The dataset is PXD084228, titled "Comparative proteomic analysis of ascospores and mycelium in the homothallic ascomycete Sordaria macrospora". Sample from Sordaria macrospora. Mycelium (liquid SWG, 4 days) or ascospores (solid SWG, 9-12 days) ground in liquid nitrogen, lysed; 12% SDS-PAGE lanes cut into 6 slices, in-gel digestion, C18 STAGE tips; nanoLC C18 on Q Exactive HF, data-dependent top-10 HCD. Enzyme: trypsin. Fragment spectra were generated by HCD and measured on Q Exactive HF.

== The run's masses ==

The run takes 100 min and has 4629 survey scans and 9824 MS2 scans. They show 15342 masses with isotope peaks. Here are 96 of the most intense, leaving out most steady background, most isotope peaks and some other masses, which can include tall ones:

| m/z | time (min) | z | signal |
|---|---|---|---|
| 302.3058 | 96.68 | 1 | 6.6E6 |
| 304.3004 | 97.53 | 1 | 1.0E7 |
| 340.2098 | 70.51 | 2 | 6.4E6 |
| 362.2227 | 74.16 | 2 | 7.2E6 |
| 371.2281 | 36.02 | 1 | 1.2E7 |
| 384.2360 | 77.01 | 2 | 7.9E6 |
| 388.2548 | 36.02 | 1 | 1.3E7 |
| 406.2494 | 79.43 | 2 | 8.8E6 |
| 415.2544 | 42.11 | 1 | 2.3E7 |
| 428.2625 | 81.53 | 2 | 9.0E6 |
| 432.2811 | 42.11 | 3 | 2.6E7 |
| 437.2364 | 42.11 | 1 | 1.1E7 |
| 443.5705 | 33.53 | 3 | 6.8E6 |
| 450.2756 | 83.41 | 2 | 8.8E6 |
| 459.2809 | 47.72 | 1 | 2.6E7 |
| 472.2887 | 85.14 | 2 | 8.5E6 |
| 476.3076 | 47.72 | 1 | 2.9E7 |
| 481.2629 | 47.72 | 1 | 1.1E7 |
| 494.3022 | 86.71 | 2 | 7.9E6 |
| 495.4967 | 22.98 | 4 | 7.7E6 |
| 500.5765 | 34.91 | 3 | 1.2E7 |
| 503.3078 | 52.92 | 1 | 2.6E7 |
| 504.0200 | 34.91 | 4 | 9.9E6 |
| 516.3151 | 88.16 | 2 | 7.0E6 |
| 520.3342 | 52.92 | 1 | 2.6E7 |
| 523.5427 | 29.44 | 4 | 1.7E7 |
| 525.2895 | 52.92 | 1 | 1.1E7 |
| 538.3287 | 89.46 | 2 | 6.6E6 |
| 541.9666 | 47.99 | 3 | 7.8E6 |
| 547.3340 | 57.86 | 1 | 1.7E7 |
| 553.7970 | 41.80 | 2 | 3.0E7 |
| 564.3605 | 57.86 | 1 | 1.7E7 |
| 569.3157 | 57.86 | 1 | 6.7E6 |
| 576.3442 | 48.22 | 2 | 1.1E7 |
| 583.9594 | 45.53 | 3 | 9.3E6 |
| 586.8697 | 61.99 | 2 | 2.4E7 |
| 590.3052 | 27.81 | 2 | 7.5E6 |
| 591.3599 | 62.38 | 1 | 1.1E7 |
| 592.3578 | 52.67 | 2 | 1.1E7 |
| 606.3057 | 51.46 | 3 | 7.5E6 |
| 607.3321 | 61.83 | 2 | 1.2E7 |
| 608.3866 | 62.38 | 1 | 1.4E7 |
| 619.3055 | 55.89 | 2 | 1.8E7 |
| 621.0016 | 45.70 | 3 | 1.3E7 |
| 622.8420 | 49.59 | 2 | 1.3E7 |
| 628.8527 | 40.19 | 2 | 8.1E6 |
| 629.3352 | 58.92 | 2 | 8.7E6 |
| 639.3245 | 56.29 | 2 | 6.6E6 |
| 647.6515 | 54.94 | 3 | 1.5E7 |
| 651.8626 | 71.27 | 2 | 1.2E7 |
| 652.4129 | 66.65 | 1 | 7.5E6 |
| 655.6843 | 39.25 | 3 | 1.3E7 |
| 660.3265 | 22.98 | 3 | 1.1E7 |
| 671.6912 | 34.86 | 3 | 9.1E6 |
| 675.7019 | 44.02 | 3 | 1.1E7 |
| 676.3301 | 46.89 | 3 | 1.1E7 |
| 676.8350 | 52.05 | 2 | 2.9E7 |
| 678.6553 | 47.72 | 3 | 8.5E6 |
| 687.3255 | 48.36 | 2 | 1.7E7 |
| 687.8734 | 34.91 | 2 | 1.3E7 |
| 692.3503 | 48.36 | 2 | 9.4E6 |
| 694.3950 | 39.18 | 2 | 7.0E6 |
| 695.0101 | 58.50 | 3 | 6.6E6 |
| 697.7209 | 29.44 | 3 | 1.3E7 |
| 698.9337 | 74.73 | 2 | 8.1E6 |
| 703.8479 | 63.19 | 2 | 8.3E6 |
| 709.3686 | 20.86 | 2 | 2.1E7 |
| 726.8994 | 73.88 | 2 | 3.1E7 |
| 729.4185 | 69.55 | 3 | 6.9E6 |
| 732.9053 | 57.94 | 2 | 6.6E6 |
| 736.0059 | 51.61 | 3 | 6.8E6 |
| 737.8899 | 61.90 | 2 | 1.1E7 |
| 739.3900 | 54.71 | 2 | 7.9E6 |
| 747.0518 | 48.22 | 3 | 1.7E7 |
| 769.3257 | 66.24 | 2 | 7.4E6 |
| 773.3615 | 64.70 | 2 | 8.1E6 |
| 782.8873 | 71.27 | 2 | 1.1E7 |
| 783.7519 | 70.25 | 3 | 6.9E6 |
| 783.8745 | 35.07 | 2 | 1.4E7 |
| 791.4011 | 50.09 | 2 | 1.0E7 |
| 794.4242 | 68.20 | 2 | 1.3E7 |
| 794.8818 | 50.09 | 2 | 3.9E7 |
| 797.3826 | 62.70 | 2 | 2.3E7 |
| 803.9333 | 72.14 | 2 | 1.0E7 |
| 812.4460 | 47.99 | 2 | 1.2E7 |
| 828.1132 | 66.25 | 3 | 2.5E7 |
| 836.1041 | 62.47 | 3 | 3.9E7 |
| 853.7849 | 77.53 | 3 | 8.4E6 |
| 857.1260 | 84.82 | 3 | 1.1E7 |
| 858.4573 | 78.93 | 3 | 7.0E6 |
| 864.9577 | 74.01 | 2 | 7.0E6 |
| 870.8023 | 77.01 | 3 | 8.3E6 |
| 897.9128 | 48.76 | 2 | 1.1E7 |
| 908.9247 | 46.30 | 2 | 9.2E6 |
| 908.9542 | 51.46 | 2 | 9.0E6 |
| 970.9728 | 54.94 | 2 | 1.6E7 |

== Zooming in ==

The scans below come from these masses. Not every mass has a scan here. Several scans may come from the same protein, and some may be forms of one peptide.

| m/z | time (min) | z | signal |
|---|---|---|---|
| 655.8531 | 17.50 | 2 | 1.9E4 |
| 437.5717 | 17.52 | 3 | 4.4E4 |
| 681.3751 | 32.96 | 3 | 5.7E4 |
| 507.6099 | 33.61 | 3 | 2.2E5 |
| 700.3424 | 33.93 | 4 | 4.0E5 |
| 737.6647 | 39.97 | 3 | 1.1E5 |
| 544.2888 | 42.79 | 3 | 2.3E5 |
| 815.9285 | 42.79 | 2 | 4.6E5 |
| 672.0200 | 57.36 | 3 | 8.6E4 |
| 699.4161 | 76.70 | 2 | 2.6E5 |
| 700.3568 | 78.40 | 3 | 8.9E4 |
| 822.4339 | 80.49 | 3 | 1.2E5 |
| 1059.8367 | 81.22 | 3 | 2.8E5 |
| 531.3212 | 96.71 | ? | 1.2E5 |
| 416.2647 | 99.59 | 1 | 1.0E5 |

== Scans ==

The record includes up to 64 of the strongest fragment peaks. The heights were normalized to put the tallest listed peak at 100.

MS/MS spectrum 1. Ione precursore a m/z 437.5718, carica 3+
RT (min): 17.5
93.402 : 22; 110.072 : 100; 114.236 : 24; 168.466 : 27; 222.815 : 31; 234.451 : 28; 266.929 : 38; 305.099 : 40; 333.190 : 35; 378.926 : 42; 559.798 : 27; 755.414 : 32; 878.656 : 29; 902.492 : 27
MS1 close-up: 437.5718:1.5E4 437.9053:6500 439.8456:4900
Peptide: LTGHFATHISAR
Conf.: strong, 90%
From: Glucose-methanol-choline oxidoreductase C-terminal domain-containing protein (SMACR_07194, A0A8S8ZTV7)
Ions assigned: {"y3": 333.190, "y7": 755.414, "y8": 902.492, "b11-H2O++": 559.798, "imm(H)": 110.072}

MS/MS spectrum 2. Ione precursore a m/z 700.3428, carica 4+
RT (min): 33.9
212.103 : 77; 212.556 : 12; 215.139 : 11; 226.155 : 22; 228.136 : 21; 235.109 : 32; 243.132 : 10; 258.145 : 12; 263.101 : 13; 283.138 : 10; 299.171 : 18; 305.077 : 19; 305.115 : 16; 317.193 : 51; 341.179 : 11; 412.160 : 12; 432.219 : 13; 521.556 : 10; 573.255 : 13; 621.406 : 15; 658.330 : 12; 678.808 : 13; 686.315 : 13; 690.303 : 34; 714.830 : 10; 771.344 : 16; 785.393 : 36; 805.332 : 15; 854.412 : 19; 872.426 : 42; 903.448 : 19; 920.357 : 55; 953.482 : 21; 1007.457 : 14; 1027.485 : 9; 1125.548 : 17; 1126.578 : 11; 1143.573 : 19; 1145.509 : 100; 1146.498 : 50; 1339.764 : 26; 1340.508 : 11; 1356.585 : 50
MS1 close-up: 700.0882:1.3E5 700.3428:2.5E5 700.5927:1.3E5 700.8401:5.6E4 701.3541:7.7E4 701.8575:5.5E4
Peptide: SGLQYHVSVTALNAPNPKDDEEDAAR isolated at M+1
Conf.: very strong, 99%
From: Glucose-methanol-choline oxidoreductase C-terminal domain-containing protein (SMACR_07194, A0A8S8ZTV7)
Ions assigned: {"y3": 317.193, "y4": 432.219, "y6": 690.303, "y7": 805.332, "y8": 920.357, "y10": 1145.509, "y10++": 573.255, "y12++": 678.808, "y14++": 771.344, "b3": 258.145, "b7": 785.393, "b8": 872.426, "b11": 1143.573, "b8-H2O": 854.412, "b9-H2O": 953.482, "PN internal": 212.103, "PK internal": 226.155, "NAP internal": 283.138, "GLQ internal": 299.171, "PKD internal": 341.179}

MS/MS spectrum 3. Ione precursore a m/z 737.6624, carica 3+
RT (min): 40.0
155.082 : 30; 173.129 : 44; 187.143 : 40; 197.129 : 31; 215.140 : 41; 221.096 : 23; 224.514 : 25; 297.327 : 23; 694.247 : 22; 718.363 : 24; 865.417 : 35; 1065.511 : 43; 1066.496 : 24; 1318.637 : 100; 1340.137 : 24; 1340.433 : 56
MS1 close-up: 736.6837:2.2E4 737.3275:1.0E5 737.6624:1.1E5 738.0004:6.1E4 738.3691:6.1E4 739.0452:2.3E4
Peptide: ITESC[Carbamidomethyl]DGEPGVAEFAFTHDK isolated at M+1
Conf.: strong, 90%
From: Ribosome quality control complex subunit 1 (SMACR_08245, A0A8S8ZP20)
Ions assigned: {"y6": 718.363, "y7": 865.417, "y9": 1065.511, "y12": 1318.637, "b2": 215.140, "b2-H2O": 197.129, "a2": 187.143, "PG internal": 155.082}

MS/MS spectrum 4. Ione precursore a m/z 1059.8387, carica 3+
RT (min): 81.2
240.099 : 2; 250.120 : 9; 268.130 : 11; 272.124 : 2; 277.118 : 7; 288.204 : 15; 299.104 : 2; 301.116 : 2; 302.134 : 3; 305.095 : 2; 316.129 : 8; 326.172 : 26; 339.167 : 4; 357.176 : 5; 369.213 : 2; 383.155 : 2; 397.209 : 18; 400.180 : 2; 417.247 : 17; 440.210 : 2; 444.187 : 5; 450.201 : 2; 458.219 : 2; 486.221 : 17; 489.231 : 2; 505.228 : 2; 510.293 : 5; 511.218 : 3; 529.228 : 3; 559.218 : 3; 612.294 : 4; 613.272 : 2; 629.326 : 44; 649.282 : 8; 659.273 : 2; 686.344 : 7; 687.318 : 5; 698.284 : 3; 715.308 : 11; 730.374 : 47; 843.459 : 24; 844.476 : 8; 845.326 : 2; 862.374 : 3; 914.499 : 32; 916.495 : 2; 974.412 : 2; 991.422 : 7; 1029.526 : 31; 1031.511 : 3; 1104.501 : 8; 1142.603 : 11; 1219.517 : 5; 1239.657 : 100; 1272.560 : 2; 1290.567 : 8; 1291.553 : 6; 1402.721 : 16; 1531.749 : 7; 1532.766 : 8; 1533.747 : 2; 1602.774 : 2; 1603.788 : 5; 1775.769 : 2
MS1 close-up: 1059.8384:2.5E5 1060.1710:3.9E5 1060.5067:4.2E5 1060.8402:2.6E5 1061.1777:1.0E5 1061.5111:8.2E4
Peptide: WEQDGVFEIDAPSTAEYPLDAITPDELR
Conf.: very strong, 99%
From: leucine--tRNA ligase (SMACR_08166, A0A8S8ZKG9)
Ions assigned: {"y2": 288.204, "y3": 417.247, "y5": 629.326, "y6": 730.374, "y7": 843.459, "y8": 914.499, "y9": 1029.526, "y10": 1142.603, "y11": 1239.657, "y12": 1402.721, "y13": 1531.749, "y14": 1602.774, "b2": 316.129, "b3": 444.187, "b4": 559.218, "b6": 715.308, "b7": 862.374, "b8": 991.422, "b9": 1104.501, "b10": 1219.517, "b11": 1290.567, "b16": 1775.769, "y5-NH3": 612.294, "y6-NH3++": 357.176, "b6-NH3": 698.284, "b11-H2O": 1272.560, "DGV internal": 272.124, "FE internal": 277.118, "QDG internal": 301.116, "TAE internal": 302.134, "PLD internal": 326.172, "IDAP internal": 397.209, "QDGV internal": 400.180, "PSTAE internal": 486.221, "YPLD internal": 489.231, "FEID internal": 505.228, "PLDAI internal": 510.293, "PSTAEY internal": 649.282}

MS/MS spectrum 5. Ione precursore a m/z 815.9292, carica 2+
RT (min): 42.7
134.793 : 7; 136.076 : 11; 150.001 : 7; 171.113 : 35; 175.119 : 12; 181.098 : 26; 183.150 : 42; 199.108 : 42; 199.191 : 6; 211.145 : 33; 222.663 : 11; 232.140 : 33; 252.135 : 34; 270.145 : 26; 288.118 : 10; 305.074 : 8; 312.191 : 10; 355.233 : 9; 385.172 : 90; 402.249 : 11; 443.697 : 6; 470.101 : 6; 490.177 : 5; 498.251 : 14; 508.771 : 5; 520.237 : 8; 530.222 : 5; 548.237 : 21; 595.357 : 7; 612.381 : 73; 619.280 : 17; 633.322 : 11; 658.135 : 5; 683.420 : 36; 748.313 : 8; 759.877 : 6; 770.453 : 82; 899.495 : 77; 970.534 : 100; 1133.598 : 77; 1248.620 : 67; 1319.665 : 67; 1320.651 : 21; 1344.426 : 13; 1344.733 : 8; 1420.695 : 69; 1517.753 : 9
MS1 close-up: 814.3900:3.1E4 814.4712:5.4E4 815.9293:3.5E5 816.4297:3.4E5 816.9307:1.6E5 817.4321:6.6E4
Peptide: IPTADYAESAPLAVGR
Conf.: very strong, 99%
From: Glucose-methanol-choline oxidoreductase C-terminal domain-containing protein (SMACR_07194, A0A8S8ZTV7)
Ions assigned: {"y1": 175.119, "y2": 232.140, "y4": 402.249, "y6": 612.381, "y7": 683.420, "y8": 770.453, "y9": 899.495, "y10": 970.534, "y11": 1133.598, "y12": 1248.620, "y13": 1319.665, "y14": 1420.695, "y15": 1517.753, "b2": 211.145, "b3": 312.191, "b5": 498.251, "y6-NH3": 595.357, "a2": 183.150, "AV internal": 171.113, "PT-H2O internal": 181.098, "PT internal": 199.108, "PTA-H2O internal": 252.135, "PTA internal": 270.145, "TAD internal": 288.118, "PTAD internal": 385.172, "PTADY internal": 548.237, "imm(Y)": 136.076}

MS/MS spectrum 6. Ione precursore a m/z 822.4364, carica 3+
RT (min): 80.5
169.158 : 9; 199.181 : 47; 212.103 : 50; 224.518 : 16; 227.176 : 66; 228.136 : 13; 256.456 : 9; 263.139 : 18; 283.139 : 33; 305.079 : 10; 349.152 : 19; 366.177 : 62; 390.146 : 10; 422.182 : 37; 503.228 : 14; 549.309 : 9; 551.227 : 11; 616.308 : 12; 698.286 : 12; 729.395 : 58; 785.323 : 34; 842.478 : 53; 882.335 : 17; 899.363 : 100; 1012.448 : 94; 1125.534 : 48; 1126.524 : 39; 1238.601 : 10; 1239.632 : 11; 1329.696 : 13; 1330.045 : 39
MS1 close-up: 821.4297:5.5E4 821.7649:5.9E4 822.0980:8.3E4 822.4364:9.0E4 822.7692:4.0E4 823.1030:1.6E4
Peptide: IILC[Carbamidomethyl]TGAIPNATLLLNSFESC[Carbamidomethyl]R isolated at M+2
Conf.: strong, 95%
From: Glucose-methanol-choline oxidoreductase C-terminal domain-containing protein (SMACR_07194, A0A8S8ZTV7)
Ions assigned: {"y3": 422.182, "y4": 551.227, "y5": 698.286, "y6": 785.323, "y7": 899.363, "y8": 1012.448, "y9": 1125.534, "y10": 1238.601, "b2": 227.176, "b7": 729.395, "b8": 842.478, "y7-NH3": 882.335, "a2": 199.181, "PN internal": 212.103, "LN internal": 228.136, "PNA internal": 283.139, "NSF internal": 349.152, "C[Carbamidomethyl]TGA internal": 390.146}

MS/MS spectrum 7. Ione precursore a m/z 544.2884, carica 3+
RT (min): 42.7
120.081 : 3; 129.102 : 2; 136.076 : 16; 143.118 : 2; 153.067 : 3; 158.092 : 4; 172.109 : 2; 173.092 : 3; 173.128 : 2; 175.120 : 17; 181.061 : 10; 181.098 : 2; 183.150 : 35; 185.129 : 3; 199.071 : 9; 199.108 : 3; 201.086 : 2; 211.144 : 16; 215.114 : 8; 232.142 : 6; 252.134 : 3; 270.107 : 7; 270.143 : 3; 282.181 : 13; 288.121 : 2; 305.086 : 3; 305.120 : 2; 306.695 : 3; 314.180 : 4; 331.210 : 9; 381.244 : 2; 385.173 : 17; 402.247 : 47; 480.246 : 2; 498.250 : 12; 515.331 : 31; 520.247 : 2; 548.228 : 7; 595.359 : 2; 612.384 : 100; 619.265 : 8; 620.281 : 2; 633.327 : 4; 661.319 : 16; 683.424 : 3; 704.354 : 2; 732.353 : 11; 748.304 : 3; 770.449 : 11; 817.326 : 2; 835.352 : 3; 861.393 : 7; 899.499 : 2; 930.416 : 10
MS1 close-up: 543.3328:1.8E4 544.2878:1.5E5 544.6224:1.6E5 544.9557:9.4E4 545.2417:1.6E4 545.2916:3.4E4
The same neutral mass as scan 5, in a different charge state and at about the same time. The peaks in common include that scan's b5, y1, y2, y4, y6, y7, y8 and y9.
Peptide: IPTADYAESAPLAVGR
Conf.: very strong, 98%
From: Glucose-methanol-choline oxidoreductase C-terminal domain-containing protein (SMACR_07194, A0A8S8ZTV7)
Ions assigned: {"y1": 175.120, "y2": 232.142, "y3": 331.210, "y4": 402.247, "y5": 515.331, "y6": 612.384, "y6++": 306.695, "y7": 683.424, "y8": 770.449, "y9": 899.499, "b2": 211.144, "b5": 498.250, "b6": 661.319, "b7": 732.353, "b8": 861.393, "y1-NH3": 158.092, "y2-NH3": 215.114, "y3-NH3": 314.180, "y6-NH3": 595.359, "b5-H2O": 480.246, "b9-H2O": 930.416, "a2": 183.150, "a6": 633.327, "TA internal": 173.092, "PT-H2O internal": 181.098, "LA internal": 185.129, "PT internal": 199.108, "AE internal": 201.086, "PTA-H2O internal": 252.134, "TAD-H2O internal": 270.107, "PTA internal": 270.143, "APL internal": 282.181, "TAD internal": 288.121, "PTAD internal": 385.173, "imm(Y)": 136.076}

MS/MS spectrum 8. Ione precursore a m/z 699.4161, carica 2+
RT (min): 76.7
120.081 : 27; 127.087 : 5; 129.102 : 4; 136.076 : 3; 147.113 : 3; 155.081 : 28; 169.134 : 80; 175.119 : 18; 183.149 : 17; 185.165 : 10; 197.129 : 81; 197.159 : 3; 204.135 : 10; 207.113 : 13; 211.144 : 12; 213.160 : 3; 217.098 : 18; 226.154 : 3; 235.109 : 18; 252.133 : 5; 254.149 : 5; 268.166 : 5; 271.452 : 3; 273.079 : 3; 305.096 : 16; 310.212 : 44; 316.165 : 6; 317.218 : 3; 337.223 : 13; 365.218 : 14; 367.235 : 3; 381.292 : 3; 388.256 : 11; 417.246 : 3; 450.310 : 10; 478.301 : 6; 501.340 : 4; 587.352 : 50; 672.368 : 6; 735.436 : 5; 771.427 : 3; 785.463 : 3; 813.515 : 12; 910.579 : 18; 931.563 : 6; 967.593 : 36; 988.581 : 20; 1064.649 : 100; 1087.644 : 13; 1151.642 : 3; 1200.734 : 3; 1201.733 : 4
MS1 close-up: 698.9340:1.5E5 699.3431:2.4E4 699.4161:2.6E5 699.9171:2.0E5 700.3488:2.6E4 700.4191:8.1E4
Peptide: FSVPGPLLGILER
Conf.: very strong, 99%
From: Glucose-methanol-choline oxidoreductase C-terminal domain-containing protein (SMACR_07194, A0A8S8ZTV7)
Ions assigned: {"y1": 175.119, "y3": 417.246, "y5": 587.352, "y7": 813.515, "y8": 910.579, "y9": 967.593, "y10": 1064.649, "b2": 235.109, "b2-H2O": 217.098, "b3-H2O": 316.165, "a2": 207.113, "PG-CO internal": 127.087, "PG internal": 155.081, "VP-CO internal": 169.134, "PL-CO internal": 183.149, "VP internal": 197.129, "PL internal": 211.144, "PGP internal": 252.133, "VPG internal": 254.149, "GPL internal": 268.166, "PGPL internal": 365.218, "PGPLL internal": 478.301, "imm(F)": 120.081}

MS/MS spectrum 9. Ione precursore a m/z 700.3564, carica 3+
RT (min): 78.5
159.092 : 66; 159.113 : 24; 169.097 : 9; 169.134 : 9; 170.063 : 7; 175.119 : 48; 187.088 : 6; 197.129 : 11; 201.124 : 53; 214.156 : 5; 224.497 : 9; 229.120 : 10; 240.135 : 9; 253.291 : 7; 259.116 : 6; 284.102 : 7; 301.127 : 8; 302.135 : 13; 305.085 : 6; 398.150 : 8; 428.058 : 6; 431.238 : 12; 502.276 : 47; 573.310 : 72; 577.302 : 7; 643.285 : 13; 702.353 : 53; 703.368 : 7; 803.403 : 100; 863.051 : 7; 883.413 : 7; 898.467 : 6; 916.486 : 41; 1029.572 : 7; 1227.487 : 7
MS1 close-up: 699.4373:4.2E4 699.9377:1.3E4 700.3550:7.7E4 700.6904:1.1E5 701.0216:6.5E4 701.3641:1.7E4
Peptide: DLWNNPAATSLLTEAANAAR
Conf.: very strong, 99%
From: Ribosome quality control complex subunit 1 (SMACR_08245, A0A8S8ZP20)
Ions assigned: {"y1": 175.119, "y4": 431.238, "y5": 502.276, "y6": 573.310, "y7": 702.353, "y8": 803.403, "y9": 916.486, "y10": 1029.572, "b2": 229.120, "b5": 643.285, "a2": 201.124, "PA internal": 169.097, "PAA internal": 240.135, "TEA internal": 302.135, "imm(W)": 159.092}

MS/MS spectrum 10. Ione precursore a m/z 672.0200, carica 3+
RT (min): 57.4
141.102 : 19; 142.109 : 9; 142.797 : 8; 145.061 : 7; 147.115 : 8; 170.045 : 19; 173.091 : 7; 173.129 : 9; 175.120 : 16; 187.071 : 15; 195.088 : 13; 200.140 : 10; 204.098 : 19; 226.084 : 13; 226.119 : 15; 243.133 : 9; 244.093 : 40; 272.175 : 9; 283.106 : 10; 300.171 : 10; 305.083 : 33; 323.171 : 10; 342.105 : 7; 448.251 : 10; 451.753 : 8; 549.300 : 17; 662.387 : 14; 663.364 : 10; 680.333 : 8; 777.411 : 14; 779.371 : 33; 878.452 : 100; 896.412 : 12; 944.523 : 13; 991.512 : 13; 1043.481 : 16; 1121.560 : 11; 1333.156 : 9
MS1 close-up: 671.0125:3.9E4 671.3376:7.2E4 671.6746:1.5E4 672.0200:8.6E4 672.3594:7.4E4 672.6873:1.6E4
Peptide: ENLPPQVTGTVTDLTSSVR
Conf.: strong, 90%
From: Phosphoinositide phospholipase C (SMACR_07277, A0A8S8ZI49)
Ions assigned: {"y1": 175.120, "y4": 448.251, "y5": 549.300, "y6": 662.387, "y7": 777.411, "y8": 878.452, "b2": 244.093, "b2-H2O": 226.084, "PPQ internal": 323.171}

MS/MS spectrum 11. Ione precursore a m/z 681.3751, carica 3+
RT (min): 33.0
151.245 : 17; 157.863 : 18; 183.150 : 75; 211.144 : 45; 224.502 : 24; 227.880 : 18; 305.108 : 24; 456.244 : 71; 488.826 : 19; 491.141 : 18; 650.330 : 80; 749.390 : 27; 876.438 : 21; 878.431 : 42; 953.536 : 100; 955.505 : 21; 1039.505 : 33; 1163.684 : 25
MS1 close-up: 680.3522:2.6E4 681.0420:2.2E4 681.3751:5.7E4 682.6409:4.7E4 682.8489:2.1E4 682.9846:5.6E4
Peptide: HAAELAGVEPLPVEEVPRK isolated at M+1
Conf.: weak, 60%
Close rivals: none of these (weak, 40%)
From: lysine--tRNA ligase (SMACR_01083, A0A8S8ZWU0), if the peptide is right
Ions assigned: {"y8": 953.536, "b8": 749.390, "b9": 878.431, "PL-CO internal": 183.150, "PL internal": 211.144}

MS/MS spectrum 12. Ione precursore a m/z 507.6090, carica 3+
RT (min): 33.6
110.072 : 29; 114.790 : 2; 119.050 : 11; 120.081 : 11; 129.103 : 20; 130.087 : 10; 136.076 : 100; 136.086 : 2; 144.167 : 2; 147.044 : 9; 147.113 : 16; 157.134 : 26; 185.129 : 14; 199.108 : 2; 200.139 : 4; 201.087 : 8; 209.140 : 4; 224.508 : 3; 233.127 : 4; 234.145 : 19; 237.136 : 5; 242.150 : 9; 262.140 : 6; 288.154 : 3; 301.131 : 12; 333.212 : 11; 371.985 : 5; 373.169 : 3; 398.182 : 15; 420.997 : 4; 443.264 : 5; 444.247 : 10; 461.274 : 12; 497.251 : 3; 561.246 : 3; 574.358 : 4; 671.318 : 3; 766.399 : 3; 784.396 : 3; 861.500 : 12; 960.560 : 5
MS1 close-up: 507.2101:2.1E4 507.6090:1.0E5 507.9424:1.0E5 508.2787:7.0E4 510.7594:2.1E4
Peptide: YPYHVSSLIQVSK
Conf.: very strong, 99%
From: Ribosome quality control complex subunit 1 (SMACR_08245, A0A8S8ZP20)
Ions assigned: {"y1": 147.113, "y2": 234.145, "y3": 333.212, "y4": 461.274, "y5": 574.358, "y8": 861.500, "y9": 960.560, "b4": 561.246, "y1-H2O": 129.103, "y1-NH3": 130.087, "y4-H2O": 443.264, "y4-NH3": 444.247, "a2": 233.127, "HV-CO internal": 209.140, "HV internal": 237.136, "IQ internal": 242.150, "SSL internal": 288.154, "YH internal": 301.131, "PYH internal": 398.182, "PYHV internal": 497.251, "PYHVSS internal": 671.318, "imm(H)": 110.072, "imm(Y)": 136.076}

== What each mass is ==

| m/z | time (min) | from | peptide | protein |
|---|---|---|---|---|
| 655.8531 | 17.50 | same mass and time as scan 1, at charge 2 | LTGHFATHISAR | Glucose-methanol-choline oxidoreductase C-terminal domain-containing protein (A0A8S8ZTV7) |
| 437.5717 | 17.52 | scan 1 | LTGHFATHISAR | Glucose-methanol-choline oxidoreductase C-terminal domain-containing protein (A0A8S8ZTV7) |
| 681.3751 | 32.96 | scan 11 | HAAELAGVEPLPVEEVPRK isolated at M+1 (uncertain) | lysine--tRNA ligase (A0A8S8ZWU0), if the peptide is right |
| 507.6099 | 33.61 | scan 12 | YPYHVSSLIQVSK | Ribosome quality control complex subunit 1 (A0A8S8ZP20) |
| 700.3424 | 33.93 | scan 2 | SGLQYHVSVTALNAPNPKDDEEDAAR isolated at M+1 | Glucose-methanol-choline oxidoreductase C-terminal domain-containing protein (A0A8S8ZTV7) |
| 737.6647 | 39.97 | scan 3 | ITESC[Carbamidomethyl]DGEPGVAEFAFTHDK isolated at M+1 | Ribosome quality control complex subunit 1 (A0A8S8ZP20) |
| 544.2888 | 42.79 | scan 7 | IPTADYAESAPLAVGR | Glucose-methanol-choline oxidoreductase C-terminal domain-containing protein (A0A8S8ZTV7) |
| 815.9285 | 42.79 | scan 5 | IPTADYAESAPLAVGR | Glucose-methanol-choline oxidoreductase C-terminal domain-containing protein (A0A8S8ZTV7) |
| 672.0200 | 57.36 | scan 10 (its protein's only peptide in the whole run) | ENLPPQVTGTVTDLTSSVR | Phosphoinositide phospholipase C (A0A8S8ZI49) (rests on one peptide) |
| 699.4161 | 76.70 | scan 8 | FSVPGPLLGILER | Glucose-methanol-choline oxidoreductase C-terminal domain-containing protein (A0A8S8ZTV7) |
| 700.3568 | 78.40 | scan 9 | DLWNNPAATSLLTEAANAAR | Ribosome quality control complex subunit 1 (A0A8S8ZP20) |
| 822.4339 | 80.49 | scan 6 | IILC[Carbamidomethyl]TGAIPNATLLLNSFESC[Carbamidomethyl]R isolated at M+2 | Glucose-methanol-choline oxidoreductase C-terminal domain-containing protein (A0A8S8ZTV7) |
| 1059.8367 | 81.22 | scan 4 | WEQDGVFEIDAPSTAEYPLDAITPDELR | leucine--tRNA ligase (A0A8S8ZKG9) |
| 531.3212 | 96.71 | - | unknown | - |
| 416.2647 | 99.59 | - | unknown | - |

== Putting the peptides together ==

- Scans 1, 2, 5, 6, 7 and 8: 5 peptides of Glucose-methanol-choline oxidoreductase C-terminal domain-containing protein (SMACR_07194, A0A8S8ZTV7). These scans cover residues 232-247, 259-271, 323-344, 351-362 and 391-416 of its 605 residues.
- Scans 3, 9 and 12: 3 peptides of Ribosome quality control complex subunit 1 (SMACR_08245, A0A8S8ZP20). These scans cover residues 243-262, 290-302 and 496-515 of its 734 residues.